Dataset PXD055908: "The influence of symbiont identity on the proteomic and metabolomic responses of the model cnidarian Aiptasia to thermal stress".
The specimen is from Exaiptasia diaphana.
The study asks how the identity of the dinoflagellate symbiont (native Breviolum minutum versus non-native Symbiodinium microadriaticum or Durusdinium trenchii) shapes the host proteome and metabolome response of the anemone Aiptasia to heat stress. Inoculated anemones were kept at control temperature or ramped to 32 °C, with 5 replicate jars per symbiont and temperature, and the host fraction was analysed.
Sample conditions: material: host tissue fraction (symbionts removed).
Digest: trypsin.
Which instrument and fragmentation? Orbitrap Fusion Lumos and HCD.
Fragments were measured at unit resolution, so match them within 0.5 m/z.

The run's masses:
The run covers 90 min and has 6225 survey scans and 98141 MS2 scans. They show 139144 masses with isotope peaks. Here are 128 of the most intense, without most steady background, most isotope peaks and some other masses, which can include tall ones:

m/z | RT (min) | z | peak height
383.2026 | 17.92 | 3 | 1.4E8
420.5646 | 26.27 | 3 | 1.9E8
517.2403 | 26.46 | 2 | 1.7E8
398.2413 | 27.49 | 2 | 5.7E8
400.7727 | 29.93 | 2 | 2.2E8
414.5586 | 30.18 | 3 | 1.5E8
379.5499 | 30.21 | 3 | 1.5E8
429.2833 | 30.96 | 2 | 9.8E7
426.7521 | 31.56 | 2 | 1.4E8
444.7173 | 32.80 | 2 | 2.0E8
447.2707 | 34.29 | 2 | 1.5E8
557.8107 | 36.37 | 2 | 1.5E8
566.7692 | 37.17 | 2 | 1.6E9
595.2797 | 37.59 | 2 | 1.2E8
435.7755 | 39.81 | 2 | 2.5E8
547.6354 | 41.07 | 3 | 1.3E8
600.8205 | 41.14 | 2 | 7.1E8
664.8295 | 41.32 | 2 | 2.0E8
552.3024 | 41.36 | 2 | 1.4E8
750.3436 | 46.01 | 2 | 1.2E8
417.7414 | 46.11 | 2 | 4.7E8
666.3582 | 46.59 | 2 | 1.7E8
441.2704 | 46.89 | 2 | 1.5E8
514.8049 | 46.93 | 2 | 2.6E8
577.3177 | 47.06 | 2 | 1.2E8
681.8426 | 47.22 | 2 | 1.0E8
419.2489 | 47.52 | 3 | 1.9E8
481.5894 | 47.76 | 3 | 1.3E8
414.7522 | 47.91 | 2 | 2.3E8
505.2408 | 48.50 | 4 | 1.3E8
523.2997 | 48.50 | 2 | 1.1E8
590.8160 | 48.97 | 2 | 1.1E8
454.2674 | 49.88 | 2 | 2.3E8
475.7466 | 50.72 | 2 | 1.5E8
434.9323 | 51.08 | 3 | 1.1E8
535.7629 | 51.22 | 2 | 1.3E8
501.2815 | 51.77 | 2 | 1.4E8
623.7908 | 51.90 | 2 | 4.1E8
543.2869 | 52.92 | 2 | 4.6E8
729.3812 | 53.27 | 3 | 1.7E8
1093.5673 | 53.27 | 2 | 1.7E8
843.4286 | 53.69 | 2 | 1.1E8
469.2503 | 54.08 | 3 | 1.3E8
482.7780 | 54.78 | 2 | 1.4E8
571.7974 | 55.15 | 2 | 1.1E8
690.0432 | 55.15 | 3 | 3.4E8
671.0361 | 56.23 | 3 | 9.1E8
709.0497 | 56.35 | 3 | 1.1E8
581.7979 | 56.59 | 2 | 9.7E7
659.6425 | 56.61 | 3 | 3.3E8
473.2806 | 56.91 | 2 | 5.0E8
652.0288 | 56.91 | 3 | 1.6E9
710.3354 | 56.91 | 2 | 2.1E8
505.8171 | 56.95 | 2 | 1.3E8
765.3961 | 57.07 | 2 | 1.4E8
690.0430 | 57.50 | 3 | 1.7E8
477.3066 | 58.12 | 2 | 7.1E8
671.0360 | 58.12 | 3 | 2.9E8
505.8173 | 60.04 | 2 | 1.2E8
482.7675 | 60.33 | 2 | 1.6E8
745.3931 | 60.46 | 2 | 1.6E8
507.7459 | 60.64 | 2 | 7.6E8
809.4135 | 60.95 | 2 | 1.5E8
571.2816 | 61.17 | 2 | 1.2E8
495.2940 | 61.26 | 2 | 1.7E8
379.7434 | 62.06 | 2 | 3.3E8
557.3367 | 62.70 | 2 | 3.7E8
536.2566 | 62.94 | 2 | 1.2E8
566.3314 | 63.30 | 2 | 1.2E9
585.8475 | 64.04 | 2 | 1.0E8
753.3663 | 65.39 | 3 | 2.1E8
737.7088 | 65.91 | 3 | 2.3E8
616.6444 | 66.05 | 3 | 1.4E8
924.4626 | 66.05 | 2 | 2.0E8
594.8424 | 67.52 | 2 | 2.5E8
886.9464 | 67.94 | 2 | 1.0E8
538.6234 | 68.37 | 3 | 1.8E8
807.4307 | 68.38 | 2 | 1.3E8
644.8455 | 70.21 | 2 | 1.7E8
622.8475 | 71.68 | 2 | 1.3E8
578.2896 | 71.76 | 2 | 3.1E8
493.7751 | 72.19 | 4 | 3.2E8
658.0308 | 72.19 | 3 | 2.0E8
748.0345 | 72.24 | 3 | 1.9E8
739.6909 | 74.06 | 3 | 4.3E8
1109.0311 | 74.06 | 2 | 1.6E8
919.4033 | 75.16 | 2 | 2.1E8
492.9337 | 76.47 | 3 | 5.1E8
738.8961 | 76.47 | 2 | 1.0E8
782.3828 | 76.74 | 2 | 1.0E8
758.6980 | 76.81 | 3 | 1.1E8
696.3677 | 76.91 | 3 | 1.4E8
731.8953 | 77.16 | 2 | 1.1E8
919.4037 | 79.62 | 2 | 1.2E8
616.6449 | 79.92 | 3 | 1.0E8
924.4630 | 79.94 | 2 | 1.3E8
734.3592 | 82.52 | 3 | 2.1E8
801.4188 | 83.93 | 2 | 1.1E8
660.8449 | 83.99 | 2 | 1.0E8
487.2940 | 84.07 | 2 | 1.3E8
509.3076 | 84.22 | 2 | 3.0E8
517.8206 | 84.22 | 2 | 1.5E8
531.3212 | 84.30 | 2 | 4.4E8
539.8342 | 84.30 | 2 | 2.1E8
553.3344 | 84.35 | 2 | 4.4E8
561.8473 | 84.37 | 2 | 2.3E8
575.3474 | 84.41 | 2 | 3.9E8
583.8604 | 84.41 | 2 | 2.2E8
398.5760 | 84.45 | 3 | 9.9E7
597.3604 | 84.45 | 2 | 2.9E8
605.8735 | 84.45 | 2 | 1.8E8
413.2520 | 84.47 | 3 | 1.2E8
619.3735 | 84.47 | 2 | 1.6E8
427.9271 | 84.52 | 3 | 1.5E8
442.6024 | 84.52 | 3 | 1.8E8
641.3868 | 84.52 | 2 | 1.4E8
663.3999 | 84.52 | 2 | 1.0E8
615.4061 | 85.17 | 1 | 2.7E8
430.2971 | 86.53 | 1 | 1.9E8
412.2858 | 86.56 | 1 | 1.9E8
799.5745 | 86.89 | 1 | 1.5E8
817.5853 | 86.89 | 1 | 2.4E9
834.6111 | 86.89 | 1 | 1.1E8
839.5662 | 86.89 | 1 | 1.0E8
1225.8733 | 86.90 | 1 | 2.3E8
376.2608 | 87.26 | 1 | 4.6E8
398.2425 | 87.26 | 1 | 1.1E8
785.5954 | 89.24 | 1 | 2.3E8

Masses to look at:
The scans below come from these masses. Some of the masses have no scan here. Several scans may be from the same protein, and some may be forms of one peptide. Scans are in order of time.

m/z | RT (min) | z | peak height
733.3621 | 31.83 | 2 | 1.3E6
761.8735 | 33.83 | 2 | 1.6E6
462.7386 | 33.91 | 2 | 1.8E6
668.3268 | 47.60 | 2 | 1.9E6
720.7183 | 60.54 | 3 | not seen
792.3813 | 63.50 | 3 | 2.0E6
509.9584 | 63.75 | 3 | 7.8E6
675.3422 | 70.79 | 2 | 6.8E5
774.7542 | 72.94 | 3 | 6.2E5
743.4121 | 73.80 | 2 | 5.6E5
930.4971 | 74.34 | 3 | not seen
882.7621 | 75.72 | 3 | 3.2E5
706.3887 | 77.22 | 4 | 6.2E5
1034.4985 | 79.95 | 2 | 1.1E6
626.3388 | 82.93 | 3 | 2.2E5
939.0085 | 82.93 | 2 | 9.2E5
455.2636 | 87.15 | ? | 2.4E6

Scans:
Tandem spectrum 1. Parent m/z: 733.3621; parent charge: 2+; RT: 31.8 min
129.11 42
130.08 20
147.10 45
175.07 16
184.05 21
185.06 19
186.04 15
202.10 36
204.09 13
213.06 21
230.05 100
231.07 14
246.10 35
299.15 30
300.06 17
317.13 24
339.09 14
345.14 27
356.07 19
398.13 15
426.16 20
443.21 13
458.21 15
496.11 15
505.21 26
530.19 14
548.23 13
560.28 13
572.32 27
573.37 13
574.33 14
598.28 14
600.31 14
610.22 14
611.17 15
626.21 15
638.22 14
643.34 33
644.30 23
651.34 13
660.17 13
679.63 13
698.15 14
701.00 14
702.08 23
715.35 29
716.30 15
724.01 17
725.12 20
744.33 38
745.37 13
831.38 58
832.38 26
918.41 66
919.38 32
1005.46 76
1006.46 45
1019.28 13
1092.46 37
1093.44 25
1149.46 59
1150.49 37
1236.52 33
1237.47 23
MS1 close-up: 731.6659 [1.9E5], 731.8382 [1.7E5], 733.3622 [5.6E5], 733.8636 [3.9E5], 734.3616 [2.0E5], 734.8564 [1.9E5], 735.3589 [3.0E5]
Sequences that fit:
* NDSGSSSSTANLVVK (prob. 99%)
Source protein: non-specific serine/threonine protein kinase (A0A913YCT5)
Assigned peaks: y(1) at 147.10 | y(2) at 246.10 | y(3) at 345.14 | y(4) at 458.21 | y(5) at 572.32 | y(6) at 643.34 | y(7) at 744.33 | y(8) at 831.38 | y(9) at 918.41 | y(10) at 1005.46 | y(11) at 1092.46 | y(12) at 1149.46 | y(13) at 1236.52 | b(2) at 230.05 | b(3) at 317.13 | b(6) at 548.23 | b(4)-H2O at 356.07 | a(2) at 202.10 | y(5) M+1 at 573.37 | y(7) M+1 at 745.37 | y(8) M+1 at 832.38 | y(9) M+1 at 919.38 | y(10) M+1 at 1006.46 | y(11) M+1 at 1093.44 | y(12) M+1 at 1150.49 | y(13) M+1 at 1237.47

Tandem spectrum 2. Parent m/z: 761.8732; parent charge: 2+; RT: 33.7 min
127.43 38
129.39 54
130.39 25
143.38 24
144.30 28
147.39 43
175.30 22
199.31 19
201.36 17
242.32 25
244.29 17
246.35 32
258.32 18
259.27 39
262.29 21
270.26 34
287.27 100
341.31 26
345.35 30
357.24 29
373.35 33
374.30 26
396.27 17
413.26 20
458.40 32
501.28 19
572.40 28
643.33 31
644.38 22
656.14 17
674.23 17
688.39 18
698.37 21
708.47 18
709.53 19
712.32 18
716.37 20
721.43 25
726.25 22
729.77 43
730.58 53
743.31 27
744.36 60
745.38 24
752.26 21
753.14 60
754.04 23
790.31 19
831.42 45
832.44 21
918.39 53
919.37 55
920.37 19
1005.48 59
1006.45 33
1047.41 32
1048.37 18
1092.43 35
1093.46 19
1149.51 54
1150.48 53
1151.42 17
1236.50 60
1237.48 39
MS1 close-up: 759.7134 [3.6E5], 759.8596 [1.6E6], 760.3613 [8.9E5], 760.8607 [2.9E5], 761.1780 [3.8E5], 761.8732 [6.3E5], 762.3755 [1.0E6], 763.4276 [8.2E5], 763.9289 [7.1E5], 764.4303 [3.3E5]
Sequences that fit:
* ND[Carbamidomethyl]SGSSSSTANLVVK (prob. 50%)
* [Carbamidomethyl]-NDSGSSSSTANLVVK (prob. 20%)
Localization is not certain.
Source protein: non-specific serine/threonine protein kinase (A0A913YCT5), if the peptide is right
Assigned peaks, assuming the first: y(2) at 246.35 | y(3) at 345.35 | y(4) at 458.40 | y(5) at 572.40 | y(6) at 643.33 | y(7) at 744.36 | y(8) at 831.42 | y(9) at 918.39 | y(10) at 1005.48 | y(11) at 1092.43 | y(12) at 1149.51 | y(13) at 1236.50 | b(2) at 287.27 | b(4)-H2O at 413.26 | b(5)-NH3 at 501.28 | b(7)-H2O at 674.23 | b(11)-H2O at 1047.41 | a(2) at 259.27 | precursor-H2O^2+ at 753.14 | y(7) M+1 at 745.38 | y(8) M+1 at 832.44 | y(10) M+1 at 1006.45 | b(11)-H2O M+1 at 1048.37 | y(11) M+1 at 1093.46 | y(13) M+1 at 1237.48

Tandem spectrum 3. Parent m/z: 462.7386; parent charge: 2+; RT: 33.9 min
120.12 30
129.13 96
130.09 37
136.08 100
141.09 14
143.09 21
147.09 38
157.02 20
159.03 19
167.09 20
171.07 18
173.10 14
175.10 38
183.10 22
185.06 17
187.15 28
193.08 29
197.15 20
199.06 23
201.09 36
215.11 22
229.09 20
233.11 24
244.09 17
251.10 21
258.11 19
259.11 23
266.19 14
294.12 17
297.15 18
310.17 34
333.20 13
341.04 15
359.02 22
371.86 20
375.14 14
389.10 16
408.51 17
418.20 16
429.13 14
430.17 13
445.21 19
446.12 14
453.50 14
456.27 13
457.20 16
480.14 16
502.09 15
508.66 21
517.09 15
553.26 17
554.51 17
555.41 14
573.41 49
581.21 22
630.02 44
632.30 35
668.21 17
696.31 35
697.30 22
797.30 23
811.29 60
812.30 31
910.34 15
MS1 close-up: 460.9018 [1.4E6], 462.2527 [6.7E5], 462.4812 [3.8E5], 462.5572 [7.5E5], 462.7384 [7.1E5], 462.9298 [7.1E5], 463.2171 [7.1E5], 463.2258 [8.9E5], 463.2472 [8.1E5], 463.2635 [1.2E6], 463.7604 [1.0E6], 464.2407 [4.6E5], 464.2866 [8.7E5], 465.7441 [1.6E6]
Sequences that fit:
* LDDTGIYK (prob. 95%)
Source protein: non-specific serine/threonine protein kinase (A0A913YCT5)
Assigned peaks: y(1) at 147.09 | y(2) at 310.17 | y(4) at 480.14 | y(5) at 581.21 | y(6) at 696.31 | y(7) at 811.29 | b(2) at 229.09 | b(4) at 445.21 | b(5) at 502.09 | y(1)-H2O at 129.13 | a(2) at 201.09 | immonium Y at 136.08 | y(7) M+1 at 812.30

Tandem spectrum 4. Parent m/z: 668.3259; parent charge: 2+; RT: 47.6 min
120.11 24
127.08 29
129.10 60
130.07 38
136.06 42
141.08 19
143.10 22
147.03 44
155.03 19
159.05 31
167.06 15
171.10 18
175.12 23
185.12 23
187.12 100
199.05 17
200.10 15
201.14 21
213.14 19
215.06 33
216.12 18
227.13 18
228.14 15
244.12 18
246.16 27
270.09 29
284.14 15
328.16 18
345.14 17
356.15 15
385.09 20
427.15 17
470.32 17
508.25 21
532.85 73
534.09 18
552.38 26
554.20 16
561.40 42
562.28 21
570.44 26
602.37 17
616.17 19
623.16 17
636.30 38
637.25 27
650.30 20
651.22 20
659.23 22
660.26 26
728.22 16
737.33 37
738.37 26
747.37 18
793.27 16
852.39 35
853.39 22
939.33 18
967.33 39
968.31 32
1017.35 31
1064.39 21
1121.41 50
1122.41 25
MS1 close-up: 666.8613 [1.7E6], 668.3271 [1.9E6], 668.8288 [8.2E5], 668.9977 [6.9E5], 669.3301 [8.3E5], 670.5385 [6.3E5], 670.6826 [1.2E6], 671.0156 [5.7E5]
Sequences that fit:
* DVGPDDTGAYVVK (prob. 99%)
Source protein: non-specific serine/threonine protein kinase (A0A913YCT5)
Assigned peaks: y(1) at 147.03 | y(2) at 246.16 | y(3) at 345.14 | y(4) at 508.25 | y(6) at 636.30 | y(7) at 737.33 | y(8) at 852.39 | y(9) at 967.33 | y(10) at 1064.39 | y(10)^2+ at 532.85 | y(11) at 1121.41 | y(11)^2+ at 561.40 | b(2) at 215.06 | y(1)-H2O at 129.10 | y(3)-NH3 at 328.16 | a(2) at 187.12 | a(3) at 244.12 | precursor-H2O^2+ at 659.23 | immonium Y at 136.06 | y(8) M+1 at 853.39 | y(11) M+1 at 1122.41

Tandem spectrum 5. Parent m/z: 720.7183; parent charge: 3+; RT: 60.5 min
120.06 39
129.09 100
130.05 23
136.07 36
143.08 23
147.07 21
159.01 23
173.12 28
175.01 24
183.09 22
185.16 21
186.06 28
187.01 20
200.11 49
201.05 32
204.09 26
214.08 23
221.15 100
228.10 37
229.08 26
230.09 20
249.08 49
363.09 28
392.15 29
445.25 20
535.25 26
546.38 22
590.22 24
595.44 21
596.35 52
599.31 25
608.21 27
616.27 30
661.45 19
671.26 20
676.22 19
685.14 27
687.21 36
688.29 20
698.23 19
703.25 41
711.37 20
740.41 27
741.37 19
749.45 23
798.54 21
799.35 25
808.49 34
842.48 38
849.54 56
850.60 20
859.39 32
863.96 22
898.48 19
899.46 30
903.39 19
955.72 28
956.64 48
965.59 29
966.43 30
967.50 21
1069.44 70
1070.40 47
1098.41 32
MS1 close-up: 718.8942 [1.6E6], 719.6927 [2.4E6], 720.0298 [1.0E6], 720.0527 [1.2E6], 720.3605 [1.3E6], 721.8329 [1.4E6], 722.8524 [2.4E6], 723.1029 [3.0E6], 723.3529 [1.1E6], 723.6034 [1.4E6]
Sequences that fit:
* TFNVTVQATKPIGDAPSLDGK via the M+1 peak (prob. 99%)
Source protein: non-specific serine/threonine protein kinase (A0A913YCT5)
Assigned peaks: y(1) at 147.07 | y(2) at 204.09 | y(6) at 616.27 | y(7) at 687.21 | y(9) at 859.39 | y(11) at 1069.44 | y(15)^2+ at 749.45 | y(16)^2+ at 799.35 | y(17)^2+ at 849.54 | y(18)^2+ at 899.46 | b(2) at 249.08 | b(3) at 363.09 | y(1)-H2O at 129.09 | y(2)-H2O at 186.06 | y(15)-H2O^2+ at 740.41 | b(4)-NH3 at 445.25 | a(2) at 221.15 | y(11)^2+ or a(5) at 535.25 | immonium F at 120.06 | y(7) M+1 at 688.29 | y(11) M+1 at 1070.40

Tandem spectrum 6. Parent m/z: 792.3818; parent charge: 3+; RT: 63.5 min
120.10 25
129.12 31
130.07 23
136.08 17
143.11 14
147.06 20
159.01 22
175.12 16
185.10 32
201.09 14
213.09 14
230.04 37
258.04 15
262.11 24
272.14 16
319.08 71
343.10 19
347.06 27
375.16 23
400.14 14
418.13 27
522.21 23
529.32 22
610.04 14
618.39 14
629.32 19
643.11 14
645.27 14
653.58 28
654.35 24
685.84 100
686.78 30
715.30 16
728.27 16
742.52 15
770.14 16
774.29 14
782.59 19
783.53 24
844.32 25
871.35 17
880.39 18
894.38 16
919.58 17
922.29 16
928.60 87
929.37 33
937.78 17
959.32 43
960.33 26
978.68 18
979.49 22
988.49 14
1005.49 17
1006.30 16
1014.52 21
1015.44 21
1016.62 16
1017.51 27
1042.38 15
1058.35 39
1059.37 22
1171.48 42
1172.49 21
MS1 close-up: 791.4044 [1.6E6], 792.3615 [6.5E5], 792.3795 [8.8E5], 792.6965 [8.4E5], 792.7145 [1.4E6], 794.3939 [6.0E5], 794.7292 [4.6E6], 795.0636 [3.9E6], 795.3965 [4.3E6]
Sequences that fit:
* NDLGTSSSEAEILVDEADEKPR (prob. 99%)
Source protein: non-specific serine/threonine protein kinase (A0A913YCT5)
Assigned peaks: y(1) at 175.12 | y(2) at 272.14 | y(3) at 400.14 | y(4) at 529.32 | y(6) at 715.30 | y(7) at 844.32 | y(8) at 959.32 | y(9) at 1058.35 | y(10) at 1171.48 | y(16)^2+ at 894.38 | y(17)^2+ at 937.78 | b(2) at 230.04 | b(3) at 343.10 | b(19)-H2O^2+ or y(18)-H2O^2+ at 979.49 | y(18)^2+ or b(19)^2+ at 988.49 | y(8) M+1 at 960.33 | y(9) M+1 at 1059.37 | y(10) M+1 at 1172.49

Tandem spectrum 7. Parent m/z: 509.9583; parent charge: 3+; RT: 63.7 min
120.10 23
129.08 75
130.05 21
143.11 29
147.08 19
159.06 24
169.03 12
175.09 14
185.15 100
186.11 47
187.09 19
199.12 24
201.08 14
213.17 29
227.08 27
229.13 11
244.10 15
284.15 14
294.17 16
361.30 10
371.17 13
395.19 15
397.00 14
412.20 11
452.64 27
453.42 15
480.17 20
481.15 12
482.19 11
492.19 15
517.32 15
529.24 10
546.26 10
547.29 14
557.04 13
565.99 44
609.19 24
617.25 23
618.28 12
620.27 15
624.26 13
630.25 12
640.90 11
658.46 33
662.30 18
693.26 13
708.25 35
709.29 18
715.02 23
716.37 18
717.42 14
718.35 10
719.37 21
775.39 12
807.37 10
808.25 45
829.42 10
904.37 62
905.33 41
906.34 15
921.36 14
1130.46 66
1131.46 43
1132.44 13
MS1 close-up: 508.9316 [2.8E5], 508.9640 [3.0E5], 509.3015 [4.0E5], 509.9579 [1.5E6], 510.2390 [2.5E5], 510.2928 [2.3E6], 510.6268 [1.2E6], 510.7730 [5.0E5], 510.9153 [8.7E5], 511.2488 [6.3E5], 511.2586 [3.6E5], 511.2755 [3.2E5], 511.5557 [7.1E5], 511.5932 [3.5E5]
Sequences that fit:
* VIGKPEPVVEWFK (prob. 99%)
Source protein: non-specific serine/threonine protein kinase (A0A913YCT5)
Assigned peaks: y(1) at 147.08 | y(2) at 294.17 | y(3) at 480.17 | y(4) at 609.19 | y(5) at 708.25 | y(6) at 807.37 | y(7) at 904.37 | y(7)^2+ at 452.64 | y(8)^2+ at 517.32 | y(9) at 1130.46 | y(9)^2+ at 565.99 | y(10)^2+ at 630.25 | y(11)^2+ at 658.46 | y(12)^2+ at 715.02 | b(2) at 213.17 | b(6) at 624.26 | b(7)^2+ at 361.30 | y(1)-H2O at 129.08 | a(2) at 185.15 | immonium F at 120.10 | immonium W at 159.06 | y(5) M+1 at 709.29 | y(7) M+1 at 905.33 | y(9) M+1 at 1131.46

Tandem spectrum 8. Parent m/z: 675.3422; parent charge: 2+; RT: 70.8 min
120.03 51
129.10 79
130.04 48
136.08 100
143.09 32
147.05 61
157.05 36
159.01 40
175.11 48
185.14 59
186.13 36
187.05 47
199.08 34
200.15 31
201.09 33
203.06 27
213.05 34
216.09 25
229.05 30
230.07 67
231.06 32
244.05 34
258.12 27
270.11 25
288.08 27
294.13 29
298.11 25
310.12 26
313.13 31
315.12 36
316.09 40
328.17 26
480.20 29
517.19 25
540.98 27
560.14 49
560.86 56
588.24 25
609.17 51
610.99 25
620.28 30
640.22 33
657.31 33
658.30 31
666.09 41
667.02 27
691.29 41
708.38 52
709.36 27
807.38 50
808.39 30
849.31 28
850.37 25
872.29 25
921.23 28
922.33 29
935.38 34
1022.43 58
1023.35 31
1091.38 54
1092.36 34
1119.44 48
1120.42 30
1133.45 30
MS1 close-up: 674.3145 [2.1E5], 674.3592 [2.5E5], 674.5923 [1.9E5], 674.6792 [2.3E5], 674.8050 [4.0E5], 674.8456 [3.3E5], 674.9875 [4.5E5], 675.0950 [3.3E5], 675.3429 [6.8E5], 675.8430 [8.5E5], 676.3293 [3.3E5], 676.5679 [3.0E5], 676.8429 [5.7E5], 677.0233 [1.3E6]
Sequences that fit:
* ETPSQVVEWFK (prob. 99%)
Source protein: non-specific serine/threonine protein kinase (A0A913YCT5)
Assigned peaks: y(1) at 147.05 | y(2) at 294.13 | y(3) at 480.20 | y(4) at 609.17 | y(5) at 708.38 | y(6) at 807.38 | y(7) at 935.38 | y(8) at 1022.43 | y(9) at 1119.44 | y(9)^2+ at 560.14 | y(10)^2+ at 610.99 | b(3) at 328.17 | b(2)-H2O at 213.05 | b(3)-H2O at 310.12 | a(2) at 203.06 | precursor-H2O^2+ at 666.09 | immonium F at 120.03 | immonium W at 159.01 | y(5) M+1 at 709.36 | y(6) M+1 at 808.39 | y(8) M+1 at 1023.35 | y(9) M+1 at 1120.42

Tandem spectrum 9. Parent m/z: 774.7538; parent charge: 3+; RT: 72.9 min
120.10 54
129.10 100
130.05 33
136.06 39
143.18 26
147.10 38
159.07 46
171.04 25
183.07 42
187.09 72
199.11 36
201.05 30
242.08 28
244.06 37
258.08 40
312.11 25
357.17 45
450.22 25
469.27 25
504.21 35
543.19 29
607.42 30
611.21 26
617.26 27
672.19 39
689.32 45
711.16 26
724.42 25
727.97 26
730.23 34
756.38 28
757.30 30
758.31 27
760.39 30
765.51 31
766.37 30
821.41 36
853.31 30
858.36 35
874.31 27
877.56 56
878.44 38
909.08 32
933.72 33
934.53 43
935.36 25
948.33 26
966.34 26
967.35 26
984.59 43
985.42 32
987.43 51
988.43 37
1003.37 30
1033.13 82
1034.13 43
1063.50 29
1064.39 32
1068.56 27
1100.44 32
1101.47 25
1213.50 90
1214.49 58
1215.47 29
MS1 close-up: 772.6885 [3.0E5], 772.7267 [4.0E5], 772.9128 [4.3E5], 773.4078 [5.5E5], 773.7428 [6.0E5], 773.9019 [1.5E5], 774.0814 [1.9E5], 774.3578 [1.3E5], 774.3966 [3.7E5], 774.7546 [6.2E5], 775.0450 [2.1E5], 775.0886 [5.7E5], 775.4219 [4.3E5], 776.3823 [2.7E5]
Sequences that fit:
* GEAPTLLADLKPIETTEGEPIK (prob. 99%)
Source protein: non-specific serine/threonine protein kinase (A0A913YCT5)
Assigned peaks: y(1) at 147.10 | y(3) at 357.17 | y(5) at 543.19 | y(6) at 672.19 | y(8) at 874.31 | y(9) at 1003.37 | y(11) at 1213.50 | y(11)^2+ at 607.42 | y(13)^2+ at 727.97 | y(15)^2+ at 821.41 | y(16)^2+ at 877.56 | y(18)^2+ at 984.59 | y(19)^2+ at 1033.13 | y(19)^3+ at 689.32 | y(20)^2+ at 1068.56 | b(2) at 187.09 | b(3) at 258.08 | y(1)-H2O at 129.10 | y(2)-H2O at 242.08 | y(4)-NH3 at 469.27 | y(7)-NH3 at 756.38 | a(2) at 159.07 | y(11) M+1 at 1214.49

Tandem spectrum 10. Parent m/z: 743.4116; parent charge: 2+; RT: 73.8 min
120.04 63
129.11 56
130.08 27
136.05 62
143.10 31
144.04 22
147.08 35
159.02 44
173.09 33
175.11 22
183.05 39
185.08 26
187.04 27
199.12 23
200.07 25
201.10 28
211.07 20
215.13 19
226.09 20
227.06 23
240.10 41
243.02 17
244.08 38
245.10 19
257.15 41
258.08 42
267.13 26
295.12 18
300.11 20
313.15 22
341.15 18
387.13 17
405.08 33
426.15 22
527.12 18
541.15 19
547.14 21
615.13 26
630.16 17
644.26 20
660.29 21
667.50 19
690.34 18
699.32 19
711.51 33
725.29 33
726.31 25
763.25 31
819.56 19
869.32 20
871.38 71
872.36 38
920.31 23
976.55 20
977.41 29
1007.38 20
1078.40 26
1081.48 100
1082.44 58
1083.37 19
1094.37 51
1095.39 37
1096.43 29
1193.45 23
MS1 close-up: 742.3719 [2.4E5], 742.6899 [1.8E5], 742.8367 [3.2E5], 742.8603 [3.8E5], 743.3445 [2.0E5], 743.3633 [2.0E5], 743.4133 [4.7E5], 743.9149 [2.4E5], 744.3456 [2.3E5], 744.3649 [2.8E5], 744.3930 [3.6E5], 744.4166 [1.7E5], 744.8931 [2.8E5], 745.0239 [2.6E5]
Sequences that fit:
* VTGM[Oxidation]PLPNITWLK (prob. 85%)
Source protein: non-specific serine/threonine protein kinase (A0A913YCT5)
Assigned peaks: y(1) at 147.08 | y(4) at 547.14 | y(5) at 660.29 | y(7) at 871.38 | y(9) at 1081.48 | b(2) at 201.10 | b(3) at 258.08 | b(4) at 405.08 | y(1)-H2O at 129.11 | b(2)-H2O at 183.05 | b(3)-H2O at 240.10 | b(4)-H2O at 387.13 | a(2) at 173.09 | b(6) or y(10)^2+ at 615.13 | immonium W at 159.02 | y(7) M+1 at 872.36 | y(9) M+1 at 1082.44

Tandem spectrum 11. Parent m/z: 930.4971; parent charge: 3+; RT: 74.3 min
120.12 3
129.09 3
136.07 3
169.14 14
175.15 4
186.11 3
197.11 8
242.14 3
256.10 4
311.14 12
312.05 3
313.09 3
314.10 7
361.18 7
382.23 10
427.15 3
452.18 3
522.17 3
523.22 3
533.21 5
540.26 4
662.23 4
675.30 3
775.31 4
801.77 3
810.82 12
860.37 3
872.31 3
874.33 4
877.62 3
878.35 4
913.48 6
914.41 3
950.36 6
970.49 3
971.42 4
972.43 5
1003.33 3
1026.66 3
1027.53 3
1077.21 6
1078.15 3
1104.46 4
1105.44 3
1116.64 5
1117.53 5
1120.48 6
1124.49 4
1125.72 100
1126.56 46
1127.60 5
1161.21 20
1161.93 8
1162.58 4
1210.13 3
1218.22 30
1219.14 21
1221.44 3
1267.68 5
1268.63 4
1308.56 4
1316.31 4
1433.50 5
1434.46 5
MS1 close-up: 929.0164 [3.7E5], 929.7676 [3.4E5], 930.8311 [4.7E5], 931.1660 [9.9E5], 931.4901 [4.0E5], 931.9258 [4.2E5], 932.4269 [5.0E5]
Sequences that fit:
* SAPVNAPTLIRPLPEETEVLEGDSVR (prob. 99%)
Source protein: non-specific serine/threonine protein kinase (A0A913YCT5)
Assigned peaks: y(1) at 175.15 | y(3) at 361.18 | y(5) at 533.21 | y(6) at 662.23 | y(7) at 775.31 | y(8) at 874.33 | y(9) at 1003.33 | y(10) at 1104.46 | y(16)^2+ at 913.48 | y(18)^2+ at 1026.66 | y(19)^2+ at 1077.21 | y(20)^2+ at 1125.72 | y(21)^2+ at 1161.21 | y(22)^2+ at 1218.22 | y(23)^2+ at 1267.68 | y(24)^2+ at 1316.31 | b(6) at 540.26 | b(4)-H2O^2+ at 169.14 | b(5)-NH3 at 452.18 | b(6)-H2O at 522.17 | y(10) M+1 at 1105.44

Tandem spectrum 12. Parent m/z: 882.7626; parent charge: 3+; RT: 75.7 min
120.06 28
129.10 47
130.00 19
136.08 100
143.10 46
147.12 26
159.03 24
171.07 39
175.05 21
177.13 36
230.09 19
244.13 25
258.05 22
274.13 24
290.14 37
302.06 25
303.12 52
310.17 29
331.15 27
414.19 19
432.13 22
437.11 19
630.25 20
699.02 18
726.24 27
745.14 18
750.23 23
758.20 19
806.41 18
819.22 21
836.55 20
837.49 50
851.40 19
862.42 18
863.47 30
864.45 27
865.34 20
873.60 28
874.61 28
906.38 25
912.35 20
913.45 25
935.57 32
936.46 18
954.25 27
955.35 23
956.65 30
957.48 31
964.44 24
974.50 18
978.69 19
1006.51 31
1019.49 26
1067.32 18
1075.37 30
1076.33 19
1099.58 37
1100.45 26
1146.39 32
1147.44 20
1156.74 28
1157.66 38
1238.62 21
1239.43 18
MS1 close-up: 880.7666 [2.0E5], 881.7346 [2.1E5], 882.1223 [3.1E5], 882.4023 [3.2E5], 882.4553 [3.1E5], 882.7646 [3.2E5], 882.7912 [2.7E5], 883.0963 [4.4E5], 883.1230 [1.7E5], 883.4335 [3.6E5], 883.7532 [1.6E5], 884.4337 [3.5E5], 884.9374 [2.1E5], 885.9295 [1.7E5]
Sequences that fit:
* VAYDGEVSTLSIKDTILDDEGDYK (prob. 99%)
Source protein: non-specific serine/threonine protein kinase (A0A913YCT5)
Assigned peaks: y(1) at 147.12 | y(2) at 310.17 | y(6) at 726.24 | y(8) at 954.25 | y(9) at 1067.32 | y(14)^2+ at 806.41 | y(16)^2+ at 913.45 | y(18)^2+ at 1006.51 | y(20)^2+ at 1099.58 | y(22)^2+ at 1238.62 | b(2) at 171.07 | y(1)-H2O at 129.10 | a(2) at 143.10 | immonium Y at 136.08

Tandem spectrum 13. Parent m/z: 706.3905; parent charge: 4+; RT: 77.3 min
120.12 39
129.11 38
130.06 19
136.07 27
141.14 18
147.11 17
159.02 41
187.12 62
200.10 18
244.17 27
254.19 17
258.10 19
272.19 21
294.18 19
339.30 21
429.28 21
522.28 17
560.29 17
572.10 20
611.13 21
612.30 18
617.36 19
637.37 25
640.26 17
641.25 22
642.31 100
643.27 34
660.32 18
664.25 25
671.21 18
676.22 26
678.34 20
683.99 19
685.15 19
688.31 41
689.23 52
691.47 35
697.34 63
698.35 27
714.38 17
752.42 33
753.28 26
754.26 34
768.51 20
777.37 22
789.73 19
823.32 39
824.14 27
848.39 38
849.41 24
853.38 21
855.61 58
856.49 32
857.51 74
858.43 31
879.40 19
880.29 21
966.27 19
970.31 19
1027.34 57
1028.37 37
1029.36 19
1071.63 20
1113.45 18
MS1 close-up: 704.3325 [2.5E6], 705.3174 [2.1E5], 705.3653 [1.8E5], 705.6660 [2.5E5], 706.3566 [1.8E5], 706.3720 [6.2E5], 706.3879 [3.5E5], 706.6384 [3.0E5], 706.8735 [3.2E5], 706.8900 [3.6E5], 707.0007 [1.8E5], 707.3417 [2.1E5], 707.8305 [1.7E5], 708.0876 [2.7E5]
Against scan 9, the neutral mass is about 500.29 Da heavier. The peaks in common include that scan's b(2), b(3) and y(1). Moved by the same mass: that scan's y(3) to 857.51 (y(7) here).
Sequences that fit:
* GEAPTLLADLKPIETTEGEPIKLVC[Carbamidomethyl]K (prob. 99%)
Source protein: non-specific serine/threonine protein kinase (A0A913YCT5)
Assigned peaks: y(1) at 147.11 | y(7) at 857.51 | y(7)^2+ at 429.28 | y(9)^2+ at 522.28 | y(11)^2+ at 637.37 | y(13)^2+ at 752.42 | y(15)^3+ at 572.10 | b(2) at 187.12 | b(3) at 258.10 | b(13)^2+ at 660.32 | y(1)-H2O at 129.11 | a(2) at 159.02 | y(7) M+1 at 858.43

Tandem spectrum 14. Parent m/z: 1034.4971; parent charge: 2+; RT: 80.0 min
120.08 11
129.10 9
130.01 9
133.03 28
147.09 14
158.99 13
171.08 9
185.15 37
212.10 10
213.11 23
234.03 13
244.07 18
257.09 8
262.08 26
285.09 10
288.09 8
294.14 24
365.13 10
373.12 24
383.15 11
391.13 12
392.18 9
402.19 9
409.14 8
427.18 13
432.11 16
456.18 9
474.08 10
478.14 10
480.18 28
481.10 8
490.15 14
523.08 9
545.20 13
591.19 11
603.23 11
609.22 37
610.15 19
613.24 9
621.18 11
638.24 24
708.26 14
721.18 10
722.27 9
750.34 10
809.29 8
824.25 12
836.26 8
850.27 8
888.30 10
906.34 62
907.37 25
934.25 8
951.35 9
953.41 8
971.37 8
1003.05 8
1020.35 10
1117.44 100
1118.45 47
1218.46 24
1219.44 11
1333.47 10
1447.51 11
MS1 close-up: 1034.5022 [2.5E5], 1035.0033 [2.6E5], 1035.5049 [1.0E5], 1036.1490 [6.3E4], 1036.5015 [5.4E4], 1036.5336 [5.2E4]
Sequences that fit:
* LVC[Carbamidomethyl]TFNDTPNPTVEWFK (prob. 99%)
Source protein: non-specific serine/threonine protein kinase (A0A913YCT5)
Assigned peaks: y(1) at 147.09 | y(2) at 294.14 | y(3) at 480.18 | y(4) at 609.22 | y(5) at 708.26 | y(6) at 809.29 | y(7) at 906.34 | y(8) at 1020.35 | y(9) at 1117.44 | y(10) at 1218.46 | y(11) at 1333.47 | y(12) at 1447.51 | b(2) at 213.11 | b(3) at 373.12 | b(4) at 474.08 | b(5) at 621.18 | b(7) at 850.27 | b(8) at 951.35 | y(1)-H2O at 129.10 | y(1)-NH3 at 130.01 | y(4)-H2O at 591.19 | b(4)-H2O at 456.18 | b(5)-H2O at 603.23 | b(8)-NH3 at 934.25 | a(2) at 185.15 | immonium F at 120.08 | immonium W at 158.99 | y(3) M+1 at 481.10 | y(4) M+1 at 610.15 | y(7) M+1 at 907.37 | y(9) M+1 at 1118.45 | y(10) M+1 at 1219.44

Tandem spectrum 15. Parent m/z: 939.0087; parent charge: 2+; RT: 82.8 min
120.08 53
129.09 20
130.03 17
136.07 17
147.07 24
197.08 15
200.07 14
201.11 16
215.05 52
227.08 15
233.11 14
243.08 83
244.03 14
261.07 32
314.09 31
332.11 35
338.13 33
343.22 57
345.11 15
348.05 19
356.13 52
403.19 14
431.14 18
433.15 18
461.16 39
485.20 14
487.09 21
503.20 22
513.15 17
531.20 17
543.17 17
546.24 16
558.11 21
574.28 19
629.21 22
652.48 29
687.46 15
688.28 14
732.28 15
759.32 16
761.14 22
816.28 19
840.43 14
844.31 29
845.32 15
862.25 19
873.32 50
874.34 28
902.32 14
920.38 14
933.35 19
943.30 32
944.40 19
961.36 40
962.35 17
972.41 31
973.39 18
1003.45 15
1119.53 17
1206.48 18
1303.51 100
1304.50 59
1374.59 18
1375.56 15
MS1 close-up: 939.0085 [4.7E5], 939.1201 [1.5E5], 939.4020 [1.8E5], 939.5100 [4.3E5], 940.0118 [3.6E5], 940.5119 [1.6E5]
Sequences that fit:
* EILFAPSFVGGTDTVPVK (prob. 99%)
Source protein: non-specific serine/threonine protein kinase (A0A913YCT5)
Assigned peaks: y(1) at 147.07 | y(3) at 343.22 | y(5) at 543.17 | y(7) at 759.32 | y(8) at 816.28 | y(9) at 873.32 | y(10) at 972.41 | y(11) at 1119.53 | y(12) at 1206.48 | y(13) at 1303.51 | y(13)^2+ at 652.48 | y(14) at 1374.59 | b(2) at 243.08 | b(3) at 356.13 | b(4) at 503.20 | b(5) at 574.28 | y(1)-H2O at 129.09 | b(3)-H2O at 338.13 | b(4)-H2O at 485.20 | a(2) at 215.05 | a(5) at 546.24 | immonium F at 120.08 | y(9) M+1 at 874.34 | y(10) M+1 at 973.39 | y(13) M+1 at 1304.50 | y(14) M+1 at 1375.56

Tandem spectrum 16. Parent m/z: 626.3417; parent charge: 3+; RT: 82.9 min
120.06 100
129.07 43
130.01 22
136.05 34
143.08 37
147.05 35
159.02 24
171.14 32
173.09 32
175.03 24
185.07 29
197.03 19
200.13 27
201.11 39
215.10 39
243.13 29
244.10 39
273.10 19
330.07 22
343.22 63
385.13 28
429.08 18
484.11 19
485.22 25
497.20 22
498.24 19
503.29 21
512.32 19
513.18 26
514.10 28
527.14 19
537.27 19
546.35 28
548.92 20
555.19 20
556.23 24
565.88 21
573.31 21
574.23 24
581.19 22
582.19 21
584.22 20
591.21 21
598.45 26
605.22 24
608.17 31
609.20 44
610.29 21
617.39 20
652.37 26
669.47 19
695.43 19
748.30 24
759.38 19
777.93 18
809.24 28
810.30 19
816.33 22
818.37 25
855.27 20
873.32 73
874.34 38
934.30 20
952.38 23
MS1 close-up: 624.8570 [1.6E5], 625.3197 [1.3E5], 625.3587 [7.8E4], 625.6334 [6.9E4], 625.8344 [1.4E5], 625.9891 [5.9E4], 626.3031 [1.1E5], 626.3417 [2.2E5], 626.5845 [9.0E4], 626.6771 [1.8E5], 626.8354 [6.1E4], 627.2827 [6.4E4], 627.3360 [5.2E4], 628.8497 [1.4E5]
The same neutral mass as scan 15, in a different charge state and at about the same time. Recurring here: scan 15's b(4), b(5), y(1), y(3), y(7), y(8), y(9) and y(13)^2+.
Sequences that fit:
* EILFAPSFVGGTDTVPVK (prob. 99%)
Source protein: non-specific serine/threonine protein kinase (A0A913YCT5)
Assigned peaks: y(1) at 147.05 | y(3) at 343.22 | y(7) at 759.38 | y(8) at 816.33 | y(9) at 873.32 | y(13)^2+ at 652.37 | y(16)^2+ at 818.37 | b(2) at 243.13 | b(4) at 503.29 | b(5) at 574.23 | y(1)-H2O at 129.07 | b(4)-H2O at 485.22 | b(5)-H2O at 556.23 | a(2) at 215.10 | immonium F at 120.06 | y(9) M+1 at 874.34

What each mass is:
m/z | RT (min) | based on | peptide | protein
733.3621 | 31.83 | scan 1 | NDSGSSSSTANLVVK | non-specific serine/threonine protein kinase (A0A913YCT5)
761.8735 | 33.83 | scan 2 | ND[Carbamidomethyl]SGSSSSTANLVVK (only a guess) | non-specific serine/threonine protein kinase (A0A913YCT5), if the peptide is right
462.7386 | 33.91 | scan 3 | LDDTGIYK | non-specific serine/threonine protein kinase (A0A913YCT5)
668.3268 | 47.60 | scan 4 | DVGPDDTGAYVVK | non-specific serine/threonine protein kinase (A0A913YCT5)
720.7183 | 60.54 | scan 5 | TFNVTVQATKPIGDAPSLDGK via the M+1 peak | non-specific serine/threonine protein kinase (A0A913YCT5)
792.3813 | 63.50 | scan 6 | NDLGTSSSEAEILVDEADEKPR | non-specific serine/threonine protein kinase (A0A913YCT5)
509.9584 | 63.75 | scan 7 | VIGKPEPVVEWFK | non-specific serine/threonine protein kinase (A0A913YCT5)
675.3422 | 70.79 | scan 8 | ETPSQVVEWFK | non-specific serine/threonine protein kinase (A0A913YCT5)
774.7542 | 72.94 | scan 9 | GEAPTLLADLKPIETTEGEPIK | non-specific serine/threonine protein kinase (A0A913YCT5)
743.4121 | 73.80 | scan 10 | VTGM[Oxidation]PLPNITWLK | non-specific serine/threonine protein kinase (A0A913YCT5)
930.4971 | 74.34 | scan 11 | SAPVNAPTLIRPLPEETEVLEGDSVR | non-specific serine/threonine protein kinase (A0A913YCT5)
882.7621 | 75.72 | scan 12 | VAYDGEVSTLSIKDTILDDEGDYK | non-specific serine/threonine protein kinase (A0A913YCT5)
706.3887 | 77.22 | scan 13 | GEAPTLLADLKPIETTEGEPIKLVC[Carbamidomethyl]K | non-specific serine/threonine protein kinase (A0A913YCT5)
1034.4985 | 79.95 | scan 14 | LVC[Carbamidomethyl]TFNDTPNPTVEWFK | non-specific serine/threonine protein kinase (A0A913YCT5)
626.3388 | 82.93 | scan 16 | EILFAPSFVGGTDTVPVK | non-specific serine/threonine protein kinase (A0A913YCT5)
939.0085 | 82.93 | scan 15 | EILFAPSFVGGTDTVPVK | non-specific serine/threonine protein kinase (A0A913YCT5)
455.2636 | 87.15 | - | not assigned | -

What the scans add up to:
- Scans 1, 3, 4, 5, 6, 7, 8, 9, 10, 11, 12, 13, 14, 15 and 16: 14 peptides of non-specific serine/threonine protein kinase (A0A913YCT5). These scans cover residues 5907-5919, 6046-6058, 6626-6651, 6752-6764, 7786-7803, 7970-7991, 8207-8223, 8479-8504, 8530-8553, 8766-8776, 8817-8831, 8998-9005 and 9018-9038 of its 17855 residues. Scan 2 may belong here too.